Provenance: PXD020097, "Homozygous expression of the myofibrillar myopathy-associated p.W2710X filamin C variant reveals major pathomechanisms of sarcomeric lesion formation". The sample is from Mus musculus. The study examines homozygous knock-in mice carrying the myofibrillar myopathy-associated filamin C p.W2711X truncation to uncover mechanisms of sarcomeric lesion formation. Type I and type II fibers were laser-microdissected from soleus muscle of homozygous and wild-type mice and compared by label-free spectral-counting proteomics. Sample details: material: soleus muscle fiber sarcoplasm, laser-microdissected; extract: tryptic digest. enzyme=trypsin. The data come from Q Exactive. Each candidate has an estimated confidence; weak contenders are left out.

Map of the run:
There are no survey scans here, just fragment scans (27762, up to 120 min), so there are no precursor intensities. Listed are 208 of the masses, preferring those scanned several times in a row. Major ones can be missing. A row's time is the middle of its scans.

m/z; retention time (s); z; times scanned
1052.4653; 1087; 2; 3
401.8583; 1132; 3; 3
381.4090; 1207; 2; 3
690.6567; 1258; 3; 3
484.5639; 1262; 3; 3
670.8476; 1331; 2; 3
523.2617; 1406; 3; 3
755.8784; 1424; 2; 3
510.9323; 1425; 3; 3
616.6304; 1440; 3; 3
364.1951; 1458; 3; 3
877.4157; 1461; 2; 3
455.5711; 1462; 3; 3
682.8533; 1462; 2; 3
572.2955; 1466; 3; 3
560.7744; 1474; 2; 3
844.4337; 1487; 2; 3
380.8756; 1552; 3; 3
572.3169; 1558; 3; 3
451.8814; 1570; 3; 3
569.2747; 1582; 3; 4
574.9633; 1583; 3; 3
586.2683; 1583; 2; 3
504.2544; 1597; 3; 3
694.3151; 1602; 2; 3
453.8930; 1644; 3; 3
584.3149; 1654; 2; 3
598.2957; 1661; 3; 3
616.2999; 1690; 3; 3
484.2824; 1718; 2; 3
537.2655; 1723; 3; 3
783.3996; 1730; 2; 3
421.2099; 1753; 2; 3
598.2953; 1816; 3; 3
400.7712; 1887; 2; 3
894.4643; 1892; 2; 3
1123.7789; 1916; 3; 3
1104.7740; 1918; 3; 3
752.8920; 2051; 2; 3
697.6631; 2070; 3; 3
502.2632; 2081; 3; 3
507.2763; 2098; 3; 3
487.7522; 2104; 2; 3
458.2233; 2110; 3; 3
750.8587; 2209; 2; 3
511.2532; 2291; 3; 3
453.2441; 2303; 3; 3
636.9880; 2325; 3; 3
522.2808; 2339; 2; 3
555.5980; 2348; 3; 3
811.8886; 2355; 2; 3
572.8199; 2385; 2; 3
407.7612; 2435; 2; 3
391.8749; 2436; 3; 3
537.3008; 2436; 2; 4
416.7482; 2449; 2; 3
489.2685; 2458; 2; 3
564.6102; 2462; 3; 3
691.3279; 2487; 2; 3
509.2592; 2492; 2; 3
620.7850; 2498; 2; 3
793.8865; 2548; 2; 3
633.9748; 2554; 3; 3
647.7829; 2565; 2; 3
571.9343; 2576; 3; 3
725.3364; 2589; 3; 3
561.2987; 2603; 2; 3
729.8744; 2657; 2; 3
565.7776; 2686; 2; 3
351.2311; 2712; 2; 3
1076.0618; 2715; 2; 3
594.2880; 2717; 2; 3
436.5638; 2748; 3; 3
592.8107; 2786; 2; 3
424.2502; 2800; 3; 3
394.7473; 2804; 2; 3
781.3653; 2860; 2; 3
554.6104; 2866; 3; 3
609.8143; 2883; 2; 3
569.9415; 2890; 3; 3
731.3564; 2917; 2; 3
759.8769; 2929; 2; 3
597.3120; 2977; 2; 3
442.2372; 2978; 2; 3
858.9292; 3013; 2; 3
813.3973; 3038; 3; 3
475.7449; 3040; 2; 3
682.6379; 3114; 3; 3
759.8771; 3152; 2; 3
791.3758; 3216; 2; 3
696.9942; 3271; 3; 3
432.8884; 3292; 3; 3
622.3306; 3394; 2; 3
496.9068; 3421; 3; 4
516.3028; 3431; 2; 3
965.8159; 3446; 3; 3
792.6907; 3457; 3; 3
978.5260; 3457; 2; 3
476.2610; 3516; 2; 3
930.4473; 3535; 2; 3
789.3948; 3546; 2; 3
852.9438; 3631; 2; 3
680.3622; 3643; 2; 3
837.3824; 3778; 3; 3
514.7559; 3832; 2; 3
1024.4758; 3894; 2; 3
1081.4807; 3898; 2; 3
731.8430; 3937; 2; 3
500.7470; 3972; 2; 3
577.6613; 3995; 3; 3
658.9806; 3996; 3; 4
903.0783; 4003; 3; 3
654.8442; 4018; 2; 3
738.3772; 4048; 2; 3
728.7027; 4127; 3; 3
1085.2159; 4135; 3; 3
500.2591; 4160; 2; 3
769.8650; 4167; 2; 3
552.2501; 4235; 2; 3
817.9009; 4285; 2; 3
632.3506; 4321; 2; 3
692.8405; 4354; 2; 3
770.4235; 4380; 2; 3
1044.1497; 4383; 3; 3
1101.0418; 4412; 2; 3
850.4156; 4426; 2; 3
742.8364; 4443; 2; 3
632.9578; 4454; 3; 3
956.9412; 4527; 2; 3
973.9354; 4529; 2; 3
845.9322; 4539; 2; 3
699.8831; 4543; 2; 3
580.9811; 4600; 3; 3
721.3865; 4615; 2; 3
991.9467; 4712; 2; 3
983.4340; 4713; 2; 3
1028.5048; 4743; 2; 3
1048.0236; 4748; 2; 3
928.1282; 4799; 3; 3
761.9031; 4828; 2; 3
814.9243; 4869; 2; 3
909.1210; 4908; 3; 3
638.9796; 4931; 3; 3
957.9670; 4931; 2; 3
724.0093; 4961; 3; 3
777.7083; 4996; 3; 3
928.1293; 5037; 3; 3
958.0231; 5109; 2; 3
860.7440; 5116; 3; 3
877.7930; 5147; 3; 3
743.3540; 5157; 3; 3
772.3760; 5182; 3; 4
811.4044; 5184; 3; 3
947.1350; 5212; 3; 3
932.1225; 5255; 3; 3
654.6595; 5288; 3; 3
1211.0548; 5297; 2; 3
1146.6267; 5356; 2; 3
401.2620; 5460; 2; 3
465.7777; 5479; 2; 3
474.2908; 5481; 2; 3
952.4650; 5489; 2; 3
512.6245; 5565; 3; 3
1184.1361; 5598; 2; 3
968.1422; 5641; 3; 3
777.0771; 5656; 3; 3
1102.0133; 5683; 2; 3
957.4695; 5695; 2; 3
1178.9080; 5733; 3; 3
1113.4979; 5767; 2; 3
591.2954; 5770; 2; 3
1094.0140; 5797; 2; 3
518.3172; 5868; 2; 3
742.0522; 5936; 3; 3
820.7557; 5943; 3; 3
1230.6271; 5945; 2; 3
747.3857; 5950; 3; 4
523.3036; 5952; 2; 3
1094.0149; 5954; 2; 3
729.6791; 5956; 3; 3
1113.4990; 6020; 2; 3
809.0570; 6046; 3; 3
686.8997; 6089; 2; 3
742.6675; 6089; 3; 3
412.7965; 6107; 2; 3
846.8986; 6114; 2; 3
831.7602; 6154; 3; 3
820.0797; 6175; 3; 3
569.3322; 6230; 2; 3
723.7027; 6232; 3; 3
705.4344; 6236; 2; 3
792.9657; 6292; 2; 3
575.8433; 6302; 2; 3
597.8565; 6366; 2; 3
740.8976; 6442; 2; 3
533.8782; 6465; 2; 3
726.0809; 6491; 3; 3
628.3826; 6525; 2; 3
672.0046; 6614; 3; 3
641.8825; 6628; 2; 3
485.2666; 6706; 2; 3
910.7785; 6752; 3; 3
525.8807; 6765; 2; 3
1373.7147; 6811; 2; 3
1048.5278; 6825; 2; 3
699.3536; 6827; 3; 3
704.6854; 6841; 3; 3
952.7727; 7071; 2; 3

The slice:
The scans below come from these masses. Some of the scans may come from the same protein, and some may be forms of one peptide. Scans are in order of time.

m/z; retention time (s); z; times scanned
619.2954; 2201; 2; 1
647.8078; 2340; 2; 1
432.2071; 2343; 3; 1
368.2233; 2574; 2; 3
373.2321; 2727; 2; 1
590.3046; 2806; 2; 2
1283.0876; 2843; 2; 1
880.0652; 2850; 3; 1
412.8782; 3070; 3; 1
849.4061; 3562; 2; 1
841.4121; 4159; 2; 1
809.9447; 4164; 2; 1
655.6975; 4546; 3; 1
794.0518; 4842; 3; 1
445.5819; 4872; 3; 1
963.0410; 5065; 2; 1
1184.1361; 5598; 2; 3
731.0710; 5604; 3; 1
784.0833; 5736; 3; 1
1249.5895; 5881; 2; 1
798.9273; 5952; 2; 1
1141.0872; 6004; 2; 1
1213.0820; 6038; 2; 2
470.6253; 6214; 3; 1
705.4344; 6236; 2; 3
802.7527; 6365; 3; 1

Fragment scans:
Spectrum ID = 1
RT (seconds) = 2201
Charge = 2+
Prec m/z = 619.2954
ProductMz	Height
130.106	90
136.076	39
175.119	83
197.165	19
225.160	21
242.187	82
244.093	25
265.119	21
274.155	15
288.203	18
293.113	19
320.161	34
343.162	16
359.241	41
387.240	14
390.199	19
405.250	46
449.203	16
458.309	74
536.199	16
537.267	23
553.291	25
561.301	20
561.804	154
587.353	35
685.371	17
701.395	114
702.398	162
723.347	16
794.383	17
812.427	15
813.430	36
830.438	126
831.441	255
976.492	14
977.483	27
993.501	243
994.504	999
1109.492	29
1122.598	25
Match: KDAEAWFNEK 90%
From: Keratin, type I cytoskeletal 10 (KRT10, P13645, Homo sapiens) (or a close relative), a common contaminant
Annotated peaks:
ion	m/z
y3	390.199
y4	537.267
y5	723.347
y6	794.383
y9	1109.492

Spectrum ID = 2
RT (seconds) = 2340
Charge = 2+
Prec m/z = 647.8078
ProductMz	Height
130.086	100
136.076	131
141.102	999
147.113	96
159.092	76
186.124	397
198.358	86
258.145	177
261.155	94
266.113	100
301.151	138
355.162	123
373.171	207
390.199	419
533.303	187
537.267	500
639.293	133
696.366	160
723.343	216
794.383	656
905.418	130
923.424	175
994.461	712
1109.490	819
Relative to scan 1, this peptide measures about 57.02 Da heavier. Recurring here: that scan's y3, y4, y5, y6 and y9.
Match: [+57.0215]-KDAEAWFNEK 85%
From: Keratin, type I cytoskeletal 10 (KRT10, P13645, Homo sapiens) (or a close relative), a common contaminant
Annotated peaks:
ion	m/z
y1-NH3	130.086
y1	147.113
imm W	159.092
b1	186.124
y2-H2O	258.145
b2	301.151
b3-NH3	355.162
y3-NH3	373.171
y3	390.199
y4	537.267
p-NH3^2	639.293
y5	723.343
y6	794.383
b7	905.418
y7	923.424
y8	994.461
y9	1109.490

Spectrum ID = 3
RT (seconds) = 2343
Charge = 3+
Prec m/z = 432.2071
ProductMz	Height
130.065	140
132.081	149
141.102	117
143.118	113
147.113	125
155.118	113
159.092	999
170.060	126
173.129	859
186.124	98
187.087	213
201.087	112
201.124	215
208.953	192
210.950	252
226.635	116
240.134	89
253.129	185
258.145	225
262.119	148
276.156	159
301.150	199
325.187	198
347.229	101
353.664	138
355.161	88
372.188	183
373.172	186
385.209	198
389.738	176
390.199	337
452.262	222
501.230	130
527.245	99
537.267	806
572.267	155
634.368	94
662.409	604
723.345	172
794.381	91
Same neutral mass as scan 2, at another charge and at about the same time. Recurring here: that scan's b1, b2, y1, y3, y4, y5 and y6.
Match: [+57.0215]-KDAEAWFNEK 85%
From: Keratin, type I cytoskeletal 10 (KRT10, P13645, Homo sapiens) (or a close relative), a common contaminant
Annotated peaks:
ion	m/z
y1	147.113
imm W	159.092
b1	186.124
y3-NH3^2	187.087
int(AE)	201.087
y2-H2O	258.145
int(FN)	262.119
y2	276.156
b2	301.150
y5-NH3^2	353.664
b3-NH3	355.161
b3	372.188
y3-NH3	373.172
y3	390.199
b4	501.230
y4	537.267
b5	572.267
y5	723.345
y6	794.381

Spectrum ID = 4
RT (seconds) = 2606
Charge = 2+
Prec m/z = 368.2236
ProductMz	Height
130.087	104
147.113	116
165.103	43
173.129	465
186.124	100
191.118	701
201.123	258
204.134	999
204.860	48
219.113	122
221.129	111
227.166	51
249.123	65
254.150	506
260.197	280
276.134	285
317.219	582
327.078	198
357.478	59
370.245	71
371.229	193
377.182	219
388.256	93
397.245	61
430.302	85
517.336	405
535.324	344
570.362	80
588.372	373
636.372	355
Match: FASLIGK 95%
Annotated peaks:
ion	m/z
y1-NH3	130.087
y1	147.113
int(SL-CO)	173.129
y2-H2O	186.124
a2	191.118
int(SL)	201.123
y2	204.134
b2	219.113
y3	317.219
int(SLIG)	371.229
y4	430.302
y5	517.336
y6-H2O	570.362
y6	588.372

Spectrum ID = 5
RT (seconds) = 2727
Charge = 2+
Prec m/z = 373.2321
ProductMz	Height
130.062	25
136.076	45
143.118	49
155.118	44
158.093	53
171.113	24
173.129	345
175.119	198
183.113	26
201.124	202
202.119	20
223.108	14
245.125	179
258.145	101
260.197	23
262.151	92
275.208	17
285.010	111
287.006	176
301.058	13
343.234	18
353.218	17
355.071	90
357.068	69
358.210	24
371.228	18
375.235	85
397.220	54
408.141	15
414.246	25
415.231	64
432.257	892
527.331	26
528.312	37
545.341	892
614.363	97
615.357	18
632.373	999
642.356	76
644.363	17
Match: LSLGLSR 99%
From: PDZ and LIM domain protein 7 (Pdlim7, Q3TJD7)
Annotated peaks:
ion	m/z
int(LG-CO)	143.118
y1-NH3	158.093
int(LG)	171.113
a2	173.129
y1	175.119
b2-H2O	183.113
b2	201.124
y2-NH3	245.125
int(SLG)	258.145
y2	262.151
a4	343.234
b4-H2O	353.218
y3-NH3	358.210
b4	371.228
y3	375.235
y4-H2O	414.246
y4-NH3	415.231
y4	432.257
y5-H2O	527.331
y5-NH3	528.312
y5	545.341
y6-H2O	614.363
y6	632.373

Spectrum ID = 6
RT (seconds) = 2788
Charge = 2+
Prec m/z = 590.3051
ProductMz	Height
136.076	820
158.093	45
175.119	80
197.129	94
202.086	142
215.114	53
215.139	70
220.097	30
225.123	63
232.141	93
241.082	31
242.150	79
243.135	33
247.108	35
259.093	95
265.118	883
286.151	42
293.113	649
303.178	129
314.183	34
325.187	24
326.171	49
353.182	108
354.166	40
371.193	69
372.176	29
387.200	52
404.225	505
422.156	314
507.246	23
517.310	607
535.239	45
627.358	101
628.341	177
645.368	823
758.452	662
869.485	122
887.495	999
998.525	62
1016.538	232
Match: YEELQITAGR 99%
From: Keratin, type II cytoskeletal 1 (KRT1, P04264, Homo sapiens) (or a close relative), a common contaminant
Annotated peaks:
ion	m/z
imm Y	136.076
y1-NH3	158.093
y1	175.119
int(IT-H2O)	197.129
y2-NH3	215.114
int(IT)	215.139
int(EL-H2O)	225.123
y2	232.141
int(EE-H2O)	241.082
int(LQ)	242.150
int(EL)	243.135
int(EE)	259.093
a2	265.118
y3-NH3	286.151
b2	293.113
y3	303.178
y6-H2O^2	314.183
int(ELQ-H2O)	353.182
int(EEL-H2O)	354.166
int(ELQ)	371.193
int(EEL)	372.176
y4-NH3	387.200
y4	404.225
b3	422.156
a4	507.246
y5	517.310
b4	535.239
y6-H2O	627.358
y6-NH3	628.341
y6	645.368
y7	758.452
y8-H2O	869.485
y8	887.495
y9-H2O	998.525
y9	1016.538

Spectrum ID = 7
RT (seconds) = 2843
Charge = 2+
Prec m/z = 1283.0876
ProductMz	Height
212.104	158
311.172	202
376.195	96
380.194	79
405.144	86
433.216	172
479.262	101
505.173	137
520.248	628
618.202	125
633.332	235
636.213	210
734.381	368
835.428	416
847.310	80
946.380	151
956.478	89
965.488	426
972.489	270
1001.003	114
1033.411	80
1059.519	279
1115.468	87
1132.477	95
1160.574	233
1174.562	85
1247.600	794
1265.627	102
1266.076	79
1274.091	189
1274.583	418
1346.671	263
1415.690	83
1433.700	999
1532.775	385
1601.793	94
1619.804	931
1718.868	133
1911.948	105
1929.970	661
Match: MSGEC[+57.0215]APNVSVSVSTSHTTISGGGSR 99%
From: Keratin, type II cytoskeletal 1 (KRT1, P04264, Homo sapiens) (or a close relative), a common contaminant
Annotated peaks:
ion	m/z
int(PN)	212.104
int(PNV)	311.172
y4	376.195
b4	405.144
y5	433.216
y6	520.248
b6-H2O	618.202
y7	633.332
b6	636.213
y8	734.381
y9	835.428
b8	847.310
b9	946.380
y20-H2O^2	956.478
y20^2	965.488
y10	972.489
y21^2	1001.003
b10	1033.411
y11	1059.519
b11	1132.477
y12	1160.574
y13	1247.600
p-H2O^2	1274.091
p-NH3^2	1274.583
y14	1346.671
y15-H2O	1415.690
y15	1433.700
y16	1532.775
y17-H2O	1601.793
y17	1619.804
y18	1718.868
y20-H2O	1911.948
y20	1929.970

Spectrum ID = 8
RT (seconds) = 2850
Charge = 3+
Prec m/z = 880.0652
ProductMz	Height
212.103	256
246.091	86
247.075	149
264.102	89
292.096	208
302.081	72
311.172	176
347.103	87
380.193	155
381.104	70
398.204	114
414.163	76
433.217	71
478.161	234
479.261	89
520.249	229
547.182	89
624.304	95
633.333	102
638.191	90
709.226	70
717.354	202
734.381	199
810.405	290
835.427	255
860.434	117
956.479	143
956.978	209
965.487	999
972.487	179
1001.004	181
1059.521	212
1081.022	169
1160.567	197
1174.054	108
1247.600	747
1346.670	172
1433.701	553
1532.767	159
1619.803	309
Compared with scan 7, this peptide measures about 73.01 Da heavier. Shared peaks include scan 7's y12, y13, y14, y15, y16, y17, y20^2 and y21^2. Shifted by that mass: that scan's b4 to 478.161, b6 to 709.226.
Match: [+57.0215]-M[+15.9949]SGEC[+57.0215]APNVSVSVSTSHTTISGGGSR 70%
From: Keratin, type II cytoskeletal 1 (KRT1, P04264, Homo sapiens) (or a close relative), a common contaminant, if the peptide is right
Annotated peaks:
ion	m/z
int(PN)	212.103
a2	264.102
b2	292.096
int(PNV)	311.172
int(GEC[+57.0215])	347.103
int(PNVS)	398.204
b4-CH4SO	414.163
y5	433.217
b4	478.161
y6	520.249
y13^2	624.304
y7	633.333
b5	638.191
b6	709.226
y15^2	717.354
y8	734.381
y17^2	810.405
y9	835.427
y20-H2O^2	956.479
y20-NH3^2	956.978
y20^2	965.487
y10	972.487
y21^2	1001.004
y11	1059.521
y22^2	1081.022
y12	1160.567
y24^2	1174.054
y13	1247.600
y14	1346.670
y15	1433.701
y16	1532.767
y17	1619.803

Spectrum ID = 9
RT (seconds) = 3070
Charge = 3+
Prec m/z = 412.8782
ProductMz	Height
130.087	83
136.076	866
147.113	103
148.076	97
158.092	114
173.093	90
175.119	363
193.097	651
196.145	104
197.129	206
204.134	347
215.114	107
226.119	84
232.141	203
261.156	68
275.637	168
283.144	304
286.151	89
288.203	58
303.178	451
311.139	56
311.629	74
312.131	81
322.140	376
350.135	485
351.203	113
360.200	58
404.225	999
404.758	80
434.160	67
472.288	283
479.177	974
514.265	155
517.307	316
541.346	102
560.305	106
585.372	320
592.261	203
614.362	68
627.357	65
Compared with scan 6, the neutral mass is about 57.02 Da heavier. The peaks in common include that scan's y1, y2, y3, y4 and y5. Shifted by that mass: that scan's b2 to 350.135, b3 to 479.177, b4 to 592.261.
Match: [+57.0215]-YEELQITAGR 75%
From: Keratin, type II cytoskeletal 1 (KRT1, P04264, Homo sapiens) (or a close relative), a common contaminant, if the peptide is right
Annotated peaks:
ion	m/z
imm Y	136.076
y1-NH3	158.092
int(TA)	173.093
y1	175.119
a1	193.097
y2-NH3	215.114
y2	232.141
y3-NH3	286.151
y3	303.178
a2	322.140
b2	350.135
y4	404.225
b3	479.177
y5	517.307
b4	592.261
y6-H2O	627.357

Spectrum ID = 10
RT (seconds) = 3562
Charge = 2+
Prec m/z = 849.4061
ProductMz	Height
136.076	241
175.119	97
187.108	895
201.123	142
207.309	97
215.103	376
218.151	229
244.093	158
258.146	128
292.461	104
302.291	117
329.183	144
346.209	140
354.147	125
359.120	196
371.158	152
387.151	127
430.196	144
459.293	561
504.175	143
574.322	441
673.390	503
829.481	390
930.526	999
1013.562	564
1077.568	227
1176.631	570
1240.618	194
Match: DVDGAYM[+15.9949]TK[+27.9949]VDLQAK 90%
From: Keratin, type II cytoskeletal 1 (KRT1, P04264, Homo sapiens) (or a close relative), a common contaminant
Annotated peaks:
ion	m/z
imm Y	136.076
a2	187.108
y2-NH3	201.123
b2	215.103
y2	218.151
int(DGA)	244.093
int(TK[+27.9949])	258.146
y3-NH3	329.183
y3	346.209
b4	387.151
y4	459.293
y5	574.322
y6	673.390
y7	829.481
y8	930.526
y9-CH4SO	1013.562
y9	1077.568
y10-CH4SO	1176.631
y10	1240.618

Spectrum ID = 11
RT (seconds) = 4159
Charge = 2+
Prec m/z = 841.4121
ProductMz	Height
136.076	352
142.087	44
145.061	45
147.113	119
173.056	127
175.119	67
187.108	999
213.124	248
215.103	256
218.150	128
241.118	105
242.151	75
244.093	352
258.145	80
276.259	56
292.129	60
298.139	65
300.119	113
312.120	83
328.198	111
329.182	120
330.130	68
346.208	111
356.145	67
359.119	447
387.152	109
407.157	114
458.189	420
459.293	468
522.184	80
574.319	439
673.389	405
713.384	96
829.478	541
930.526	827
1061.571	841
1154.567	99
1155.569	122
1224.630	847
Relative to scan 10, the neutral mass is about 15.99 Da lighter. Shared peaks include that scan's b4, y2, y3, y4, y5, y6, y7 and y8. Shifted by that mass: that scan's y9 to 1061.571, y10 to 1224.630.
Match: DVDGAYMTK[+27.9949]VDLQAK 90%
From: Keratin, type II cytoskeletal 1 (KRT1, P04264, Homo sapiens) (or a close relative), a common contaminant
Annotated peaks:
ion	m/z
imm Y	136.076
int(DG-CO)	145.061
y1	147.113
int(DG)	173.056
a2	187.108
b2	215.103
y2	218.150
int(LQ)	242.151
int(DGA)	244.093
int(TK[+27.9949])	258.145
int(GAY)	292.129
b3-H2O	312.120
y3-H2O	328.198
y3-NH3	329.182
b3	330.130
y3	346.208
b4	387.152
int(DGAY)	407.157
b5	458.189
y4	459.293
y5	574.319
y6	673.389
y7	829.478
y8	930.526
y9	1061.571
y10	1224.630

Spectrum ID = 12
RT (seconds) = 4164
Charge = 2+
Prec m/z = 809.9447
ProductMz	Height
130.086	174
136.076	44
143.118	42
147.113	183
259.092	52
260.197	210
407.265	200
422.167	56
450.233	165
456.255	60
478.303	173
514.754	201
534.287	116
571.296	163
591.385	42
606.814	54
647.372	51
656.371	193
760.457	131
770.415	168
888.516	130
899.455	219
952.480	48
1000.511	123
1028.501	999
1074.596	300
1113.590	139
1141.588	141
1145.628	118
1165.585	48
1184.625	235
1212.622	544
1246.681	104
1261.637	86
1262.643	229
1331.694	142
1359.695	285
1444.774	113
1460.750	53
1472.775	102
Match: [+57.0215]-RIESLNEEIAFLK 40% / RIE[+57.0215]SLNEEIAFLK 20%
The site of the modification is ambiguous.
From: Desmin (Des, P31001), if the peptide is right
Annotated peaks under the best match:
ion	m/z
y1-NH3	130.086
y1	147.113
int(EE)	259.092
y2	260.197
y3	407.265
b7^2	450.233
b3	456.255
y4	478.303
b8^2	514.754
b9^2	571.296
y5	591.385
b10^2	606.814
b5	656.371
b6	770.415
b7	899.455
a8	1000.511
b8	1028.501
a9	1113.590
b9	1141.588
y10-H2O	1145.628
a10	1184.625
b10	1212.622
a11	1331.694
b11	1359.695
a12	1444.774
b12	1472.775

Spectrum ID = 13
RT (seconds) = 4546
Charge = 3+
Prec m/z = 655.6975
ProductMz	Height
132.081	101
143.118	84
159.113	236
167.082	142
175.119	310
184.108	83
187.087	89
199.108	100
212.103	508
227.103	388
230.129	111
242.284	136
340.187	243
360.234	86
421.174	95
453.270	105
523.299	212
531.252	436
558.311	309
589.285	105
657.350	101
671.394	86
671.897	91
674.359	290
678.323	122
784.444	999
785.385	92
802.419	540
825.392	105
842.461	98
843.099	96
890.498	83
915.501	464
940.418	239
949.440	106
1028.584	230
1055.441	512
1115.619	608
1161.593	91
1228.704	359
Match: VSPNPELLSLLQNAEGKR 99%
From: Synaptopodin-2 (Synpo2, Q91YE8)
Annotated peaks:
ion	m/z
a2	159.113
y1	175.119
int(PN-CO)	184.108
int(PE-CO)	199.108
int(PN)	212.103
int(PE)	227.103
int(PEL)	340.187
y3	360.234
int(PELL)	453.270
y10^2	558.311
y12^2	671.394
y12^2 isotope	671.897
y6	674.359
y14^2	784.444
y7-NH3	785.385
y7	802.419
y8	915.501
y9	1028.584
y10	1115.619
y11	1228.704

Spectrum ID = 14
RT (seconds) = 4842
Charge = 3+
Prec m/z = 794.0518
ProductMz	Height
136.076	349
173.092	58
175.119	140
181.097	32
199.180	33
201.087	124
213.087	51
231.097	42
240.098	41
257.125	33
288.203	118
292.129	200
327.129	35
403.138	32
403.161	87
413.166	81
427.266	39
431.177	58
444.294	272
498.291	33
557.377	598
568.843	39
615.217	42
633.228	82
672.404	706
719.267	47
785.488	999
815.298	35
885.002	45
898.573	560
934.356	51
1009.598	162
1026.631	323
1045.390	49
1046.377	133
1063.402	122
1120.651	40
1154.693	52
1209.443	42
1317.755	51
Match: AETEC[+57.0215]QNTEYQQLLDIK[+27.9949]IR 90%
From: Keratin, type I cytoskeletal 10 (KRT10, P13645, Homo sapiens) (or a close relative), a common contaminant
Annotated peaks:
ion	m/z
imm Y	136.076
a2	173.092
y1	175.119
b2	201.087
int(ET-H2O)	213.087
int(ET)	231.097
int(QQ)	257.125
y2	288.203
int(YQ)	292.129
int(C[+57.0215]QN)	403.138
b4-H2O	413.166
y3-NH3	427.266
b4	431.177
y3	444.294
int(LDIK[+27.9949])	498.291
y4	557.377
y9-H2O^2	568.843
y5	672.404
b6	719.267
y6	785.488
b7-H2O	815.298
y7	898.573
b8	934.356
y8-NH3	1009.598
y8	1026.631
b9-H2O	1045.390
b9-NH3	1046.377
b9	1063.402
y9	1154.693
b10-NH3	1209.443
y10	1317.755

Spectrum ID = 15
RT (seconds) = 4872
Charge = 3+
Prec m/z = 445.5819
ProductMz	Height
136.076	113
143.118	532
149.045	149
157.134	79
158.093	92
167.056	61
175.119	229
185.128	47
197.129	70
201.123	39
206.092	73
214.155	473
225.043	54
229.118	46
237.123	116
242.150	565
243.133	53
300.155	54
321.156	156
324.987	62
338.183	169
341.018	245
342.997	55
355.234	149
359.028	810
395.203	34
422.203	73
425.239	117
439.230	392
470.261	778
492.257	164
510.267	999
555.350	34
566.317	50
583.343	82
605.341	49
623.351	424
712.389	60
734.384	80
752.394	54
Match: [+57.0215]-LALDIEIATYR 35% / [+57.0215]-LALDLEIATYR 35%
Leucine and isoleucine cannot be told apart here.
From: Keratin, type II cytoskeletal 1 (KRT1, P04264, Homo sapiens) (or a close relative), a common contaminant, if the peptide is right
Annotated peaks under the best match:
ion	m/z
imm Y	136.076
a1	143.118
int(AL-CO)	157.134
y1-NH3	158.093
y1	175.119
int(AL)	185.128
int(LD-CO)	201.123
a2	214.155
int(LD)	229.118
b2	242.150
int(IE)	243.133
int(ALD)	300.155
y2-NH3	321.156
y2	338.183
b3	355.234
y3-NH3	422.203
y3	439.230
b4	470.261
y4-H2O	492.257
y4	510.267
a5	555.350
b5	583.343
y5-H2O	605.341
y5	623.351
b6	712.389
y6-H2O	734.384
y6	752.394

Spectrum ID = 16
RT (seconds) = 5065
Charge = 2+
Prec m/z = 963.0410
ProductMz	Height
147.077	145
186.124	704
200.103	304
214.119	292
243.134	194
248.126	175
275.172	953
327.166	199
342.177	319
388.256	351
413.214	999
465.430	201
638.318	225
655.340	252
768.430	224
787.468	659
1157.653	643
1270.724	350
Match: NVQALEIELQSQLALKQ 99%
From: Keratin, type I cytoskeletal 10 (KRT10, P13645, Homo sapiens) (or a close relative), a common contaminant
Annotated peaks:
ion	m/z
y1	147.077
a2	186.124
int(QA)	200.103
b2	214.119
int(LE)	243.134
y2	275.172
b3	342.177
y3	388.256
b4	413.214
b6-NH3	638.318
b6	655.340
b7	768.430
y7	787.468
y10	1157.653

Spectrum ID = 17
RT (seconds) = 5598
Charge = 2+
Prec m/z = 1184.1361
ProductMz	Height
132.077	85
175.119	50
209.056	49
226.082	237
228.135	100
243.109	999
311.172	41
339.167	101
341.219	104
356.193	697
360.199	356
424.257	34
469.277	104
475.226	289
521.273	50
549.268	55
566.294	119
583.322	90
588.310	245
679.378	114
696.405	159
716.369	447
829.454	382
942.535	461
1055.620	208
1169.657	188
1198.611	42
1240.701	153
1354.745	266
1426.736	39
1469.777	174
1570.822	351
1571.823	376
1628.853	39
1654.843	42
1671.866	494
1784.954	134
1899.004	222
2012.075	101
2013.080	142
Match: NQILNLTTDNANILLQIDNAR 99%
From: Keratin, type I cytoskeletal 10 (KRT10, P13645, Homo sapiens) (or a close relative), a common contaminant
Annotated peaks:
ion	m/z
y1	175.119
b2-NH3	226.082
int(LN)	228.135
b2	243.109
b3-NH3	339.167
int(ILN)	341.219
b3	356.193
y3	360.199
b4	469.277
y4	475.226
b5-NH3	566.294
b5	583.322
y5	588.310
b6-NH3	679.378
b6	696.405
y6	716.369
y7	829.454
y8	942.535
y9	1055.620
y10	1169.657
b11	1198.611
y11	1240.701
y12	1354.745
y13	1469.777
y14	1570.822
y14 isotope	1571.823
y15-NH3	1654.843
y15	1671.866
y16	1784.954
y17	1899.004
y18	2012.075
y18 isotope	2013.080

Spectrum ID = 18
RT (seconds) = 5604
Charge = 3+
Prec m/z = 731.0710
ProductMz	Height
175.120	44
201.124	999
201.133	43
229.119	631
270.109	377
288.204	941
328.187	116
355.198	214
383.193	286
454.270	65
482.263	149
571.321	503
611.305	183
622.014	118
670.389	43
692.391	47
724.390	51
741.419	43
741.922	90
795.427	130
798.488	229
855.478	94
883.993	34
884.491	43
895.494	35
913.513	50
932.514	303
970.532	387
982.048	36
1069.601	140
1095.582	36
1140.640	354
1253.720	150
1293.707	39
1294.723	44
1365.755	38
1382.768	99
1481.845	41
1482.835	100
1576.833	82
Match: DIVPGDIVEIAVGDKVPADIR 99%
From: Sarcoplasmic/endoplasmic reticulum calcium ATPase 2 (Atp2a2, O55143)
Annotated peaks:
ion	m/z
y1	175.120
a2	201.124
b2	229.119
int(PGD)	270.109
y2	288.204
b3	328.187
int(PGDI)	383.193
a5	454.270
b5	482.263
y5	571.321
int(PGDIVE)	611.305
y18^3	622.014
y6	670.389
y14^2	741.419
y7	798.488
y16^2	855.478
y17^2	883.993
y17^2 isotope	884.491
y8-H2O	895.494
y8	913.513
y18^2	932.514
y9	970.532
y19^2	982.048
y10	1069.601
y11	1140.640
y12	1253.720
y13	1382.768
y14	1481.845

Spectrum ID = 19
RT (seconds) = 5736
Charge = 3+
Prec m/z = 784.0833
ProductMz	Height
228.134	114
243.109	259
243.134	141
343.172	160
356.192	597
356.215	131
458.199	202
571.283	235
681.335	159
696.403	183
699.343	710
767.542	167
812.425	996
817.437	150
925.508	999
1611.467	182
Match: NQILNLTTDNANILLQIDN[-17.0265]AR 40%
From: Keratin, type I cytoskeletal 10 (KRT10, P13645, Homo sapiens) (or a close relative), a common contaminant, if the peptide is right
Annotated peaks:
ion	m/z
int(LN)	228.134
b2	243.109
y3	343.172
b3	356.192
y4	458.199
y5	571.283
y6-H2O	681.335
b6	696.403
y6	699.343
y7	812.425
y8	925.508

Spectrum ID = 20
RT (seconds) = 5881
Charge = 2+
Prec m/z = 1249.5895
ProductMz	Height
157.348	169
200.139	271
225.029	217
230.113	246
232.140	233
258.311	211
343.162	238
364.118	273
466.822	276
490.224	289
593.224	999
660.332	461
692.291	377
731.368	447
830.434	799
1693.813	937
Match: [+57.0215]-TASEM[+15.9949]VLADDNFSTIVAAVEEGR 40%
From: Sarcoplasmic/endoplasmic reticulum calcium ATPase 1 (Atp2a1, Q8R429) (or a close relative), if the peptide is right
Annotated peaks:
ion	m/z
b2	230.113
y2	232.140
int(SEM[+15.9949])	364.118
y4	490.224
b5	593.224
y6	660.332
b6	692.291
y7	731.368
y8	830.434
y16	1693.813

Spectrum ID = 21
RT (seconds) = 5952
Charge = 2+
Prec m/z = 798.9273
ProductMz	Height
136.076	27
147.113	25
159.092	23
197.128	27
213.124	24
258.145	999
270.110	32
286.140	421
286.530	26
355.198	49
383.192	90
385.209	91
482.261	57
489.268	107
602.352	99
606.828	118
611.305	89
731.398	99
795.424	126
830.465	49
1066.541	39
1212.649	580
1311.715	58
Match: [+57.0215]-DIVPGDIVEIAVGDK 70%
From: Sarcoplasmic/endoplasmic reticulum calcium ATPase 2 (Atp2a2, O55143), if the peptide is right
Annotated peaks:
ion	m/z
y1	147.113
int(VP)	197.128
a2	258.145
int(PGD)	270.110
b2	286.140
int(PGDI)	383.192
b3	385.209
b4	482.261
y5	489.268
y6	602.352
y12^2	606.828
int(PGDIVE)	611.305
y7	731.398
y8	830.465
y12	1212.649
y13	1311.715

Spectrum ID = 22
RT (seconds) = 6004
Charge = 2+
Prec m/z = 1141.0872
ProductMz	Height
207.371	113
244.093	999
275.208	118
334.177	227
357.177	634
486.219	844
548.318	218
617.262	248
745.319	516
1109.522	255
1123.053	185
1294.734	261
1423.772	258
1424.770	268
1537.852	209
Match: [+57.0215]-ADLEMQIESLTEELAYLKK 40%
From: Keratin, type I cytoskeletal 10 (KRT10, P13645, Homo sapiens) (or a close relative), a common contaminant, if the peptide is right
Annotated peaks:
ion	m/z
b2	244.093
y2	275.208
b3	357.177
b4	486.219
b5	617.262
b6	745.319
y11	1294.734
y12	1423.772
y12 isotope	1424.770

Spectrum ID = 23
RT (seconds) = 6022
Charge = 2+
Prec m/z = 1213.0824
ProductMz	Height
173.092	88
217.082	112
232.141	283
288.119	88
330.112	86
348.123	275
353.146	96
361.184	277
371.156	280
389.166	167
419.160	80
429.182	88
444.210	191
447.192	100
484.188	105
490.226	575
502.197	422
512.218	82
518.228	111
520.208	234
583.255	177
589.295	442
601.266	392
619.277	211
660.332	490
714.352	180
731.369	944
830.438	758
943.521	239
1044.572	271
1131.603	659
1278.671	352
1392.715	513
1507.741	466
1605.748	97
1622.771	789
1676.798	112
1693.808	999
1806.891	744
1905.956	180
Match: TASEMVLADDNFSTIVAAVEEGR 99%
From: Sarcoplasmic/endoplasmic reticulum calcium ATPase 1 (Atp2a1, Q8R429) (or a close relative)
Annotated peaks:
ion	m/z
b2	173.092
int(SE)	217.082
y2	232.141
int(ASE)	288.119
int(SEM-H2O)	330.112
int(SEM)	348.123
y3	361.184
b4-H2O	371.156
b4	389.166
int(ASEM)	419.160
int(SEMV)	447.192
y4	490.226
b5-H2O	502.197
b5	520.208
y5	589.295
b6-H2O	601.266
b6	619.277
y6	660.332
b7-H2O	714.352
y7	731.369
y8	830.438
y9	943.521
y10	1044.572
y11	1131.603
y12	1278.671
y13	1392.715
y14	1507.741
y15-NH3	1605.748
y15	1622.771
b16-H2O	1676.798
y16	1693.808
y17	1806.891
y18	1905.956

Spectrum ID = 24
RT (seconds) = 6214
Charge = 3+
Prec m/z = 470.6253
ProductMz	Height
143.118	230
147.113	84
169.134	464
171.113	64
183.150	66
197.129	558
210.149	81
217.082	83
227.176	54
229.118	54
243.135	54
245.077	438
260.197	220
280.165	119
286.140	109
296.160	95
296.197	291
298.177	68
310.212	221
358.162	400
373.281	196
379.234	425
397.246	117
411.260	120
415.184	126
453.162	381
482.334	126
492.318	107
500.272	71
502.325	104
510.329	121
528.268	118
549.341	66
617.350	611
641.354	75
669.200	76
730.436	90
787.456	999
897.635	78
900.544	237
Match: ISLPVIGLDELLK 99%
From: Sarcoplasmic/endoplasmic reticulum calcium ATPase 1 (Atp2a1, Q8R429)
Annotated peaks:
ion	m/z
y1	147.113
y2	260.197
int(SLP-H2O)	280.165
int(GLD)	286.140
b3-H2O	296.197
int(SLP)	298.177
int(LPV)	310.212
int(LDE)	358.162
y3	373.281
int(SLPV)	397.246
b4	411.260
int(GLDE)	415.184
a5	482.334
b5-H2O	492.318
y4	502.325
b5	510.329
y5	617.350
y6	730.436
y7	787.456
y8	900.544

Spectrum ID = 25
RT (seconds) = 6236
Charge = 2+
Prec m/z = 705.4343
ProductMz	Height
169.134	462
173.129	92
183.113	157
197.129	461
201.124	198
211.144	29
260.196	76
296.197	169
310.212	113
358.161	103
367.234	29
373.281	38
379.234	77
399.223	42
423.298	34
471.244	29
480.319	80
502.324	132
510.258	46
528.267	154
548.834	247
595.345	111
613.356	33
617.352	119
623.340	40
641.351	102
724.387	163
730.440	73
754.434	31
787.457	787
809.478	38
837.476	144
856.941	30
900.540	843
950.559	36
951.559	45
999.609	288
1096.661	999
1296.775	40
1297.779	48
Same neutral mass as scan 24, at another charge and at about the same time. Shared peaks include that scan's y2, y3, y4, y5, y6, y7 and y8.
Match: ISLPVIGLDELLK 99%
From: Sarcoplasmic/endoplasmic reticulum calcium ATPase 1 (Atp2a1, Q8R429)
Annotated peaks:
ion	m/z
int(PV-CO)	169.134
a2	173.129
b2-H2O	183.113
int(PV)	197.129
b2	201.124
int(LP)	211.144
y2	260.196
b3-H2O	296.197
int(LPV)	310.212
int(LDE)	358.161
int(PVIG)	367.234
y3	373.281
int(IGLD)	399.223
int(LPVI)	423.298
int(LDEL)	471.244
int(PVIGL)	480.319
y4	502.324
y10^2	548.834
int(PVIGLD)	595.345
y5	617.352
y6	730.440
y7	787.457
y8	900.540
y9	999.609
y10	1096.661
y12	1296.775
y12 isotope	1297.779

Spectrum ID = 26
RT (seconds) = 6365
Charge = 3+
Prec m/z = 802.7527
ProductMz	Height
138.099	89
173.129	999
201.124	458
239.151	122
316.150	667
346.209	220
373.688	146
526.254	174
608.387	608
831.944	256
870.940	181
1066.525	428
Match: SLDLDSIIAEVK[+57.0215]AQYEDIAQK 10% / SLDLDSIIAE[+57.0215]VKAQYEDIAQK 10% / SLDLDSIIAEVKAQYE[+57.0215]DIAQK 10% / SLDLDSIIAEVKAQYED[+57.0215]IAQK 5%
The site of the modification is ambiguous.
From: Keratin, type II cytoskeletal 1 (KRT1, P04264, Homo sapiens) (or a close relative), a common contaminant, if the peptide is right
Annotated peaks under the best match:
ion	m/z
a2	173.129
b2	201.124
b3	316.150
y3	346.209
b5-H2O	526.254
y14^2	831.944

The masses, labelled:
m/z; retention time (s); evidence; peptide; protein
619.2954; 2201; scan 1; KDAEAWFNEK; KRT10 of Homo sapiens (or a close relative), a contaminant
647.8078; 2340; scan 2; [+57.0215]-KDAEAWFNEK; KRT10 of Homo sapiens (or a close relative), a contaminant
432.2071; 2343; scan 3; [+57.0215]-KDAEAWFNEK; KRT10 of Homo sapiens (or a close relative), a contaminant
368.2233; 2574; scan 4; FASLIGK; -
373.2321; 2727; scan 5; LSLGLSR; Pdlim7
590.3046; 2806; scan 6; YEELQITAGR; KRT1 of Homo sapiens (or a close relative), a contaminant
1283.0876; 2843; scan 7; MSGEC[+57.0215]APNVSVSVSTSHTTISGGGSR; KRT1 of Homo sapiens (or a close relative), a contaminant
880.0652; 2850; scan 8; [+57.0215]-M[+15.9949]SGEC[+57.0215]APNVSVSVSTSHTTISGGGSR (uncertain); KRT1 of Homo sapiens (or a close relative), a contaminant, if the peptide is right
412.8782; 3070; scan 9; [+57.0215]-YEELQITAGR (uncertain); KRT1 of Homo sapiens (or a close relative), a contaminant, if the peptide is right
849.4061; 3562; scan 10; DVDGAYM[+15.9949]TK[+27.9949]VDLQAK; KRT1 of Homo sapiens (or a close relative), a contaminant
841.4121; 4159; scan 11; DVDGAYMTK[+27.9949]VDLQAK; KRT1 of Homo sapiens (or a close relative), a contaminant
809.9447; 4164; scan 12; [+57.0215]-RIESLNEEIAFLK (only a guess); Des, if the peptide is right
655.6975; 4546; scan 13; VSPNPELLSLLQNAEGKR; Synpo2
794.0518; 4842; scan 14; AETEC[+57.0215]QNTEYQQLLDIK[+27.9949]IR; KRT10 of Homo sapiens (or a close relative), a contaminant
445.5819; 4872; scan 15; [+57.0215]-LALDIEIATYR (only a guess); KRT1 of Homo sapiens (or a close relative), a contaminant, if the peptide is right
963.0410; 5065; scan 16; NVQALEIELQSQLALKQ; KRT10 of Homo sapiens (or a close relative), a contaminant
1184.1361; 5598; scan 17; NQILNLTTDNANILLQIDNAR; KRT10 of Homo sapiens (or a close relative), a contaminant
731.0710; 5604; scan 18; DIVPGDIVEIAVGDKVPADIR; Atp2a2
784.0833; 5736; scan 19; NQILNLTTDNANILLQIDN[-17.0265]AR (only a guess); KRT10 of Homo sapiens (or a close relative), a contaminant, if the peptide is right
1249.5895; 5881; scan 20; [+57.0215]-TASEM[+15.9949]VLADDNFSTIVAAVEEGR (only a guess); Atp2a1 (or a close relative), if the peptide is right
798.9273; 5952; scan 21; [+57.0215]-DIVPGDIVEIAVGDK (uncertain); Atp2a2, if the peptide is right
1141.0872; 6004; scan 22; [+57.0215]-ADLEMQIESLTEELAYLKK (only a guess); KRT10 of Homo sapiens (or a close relative), a contaminant, if the peptide is right
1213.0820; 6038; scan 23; TASEMVLADDNFSTIVAAVEEGR; Atp2a1 (or a close relative)
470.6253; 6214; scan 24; ISLPVIGLDELLK; Atp2a1
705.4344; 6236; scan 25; ISLPVIGLDELLK; Atp2a1
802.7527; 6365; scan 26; SLDLDSIIAEVK[+57.0215]AQYEDIAQK (only a guess); KRT1 of Homo sapiens (or a close relative), a contaminant, if the peptide is right

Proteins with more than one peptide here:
- Scans 1, 2, 3, 14, 16 and 17: 4 peptides of Keratin, type I cytoskeletal 10 (KRT10, P13645, Homo sapiens), a common contaminant. These scans cover residues 208-228, 334-343, 371-387 and 423-441 of its 584 residues. Scans 19 and 22 may belong here too.
- Scans 6, 7, 10 and 11: 3 peptides of Keratin, type II cytoskeletal 1 (KRT1, P04264, Homo sapiens), a common contaminant. These scans cover residues 290-304, 377-386 and 493-518 of its 644 residues. Scans 8, 9, 15 and 26 may belong here too.
- Scans 23, 24 and 25: 2 peptides of Sarcoplasmic/endoplasmic reticulum calcium ATPase 1 (Atp2a1, Q8R429). These scans cover residues 729-751 and 973-985 of its 994 residues. 1 of the peptides could also come from a close relative. Scan 20 may belong here too.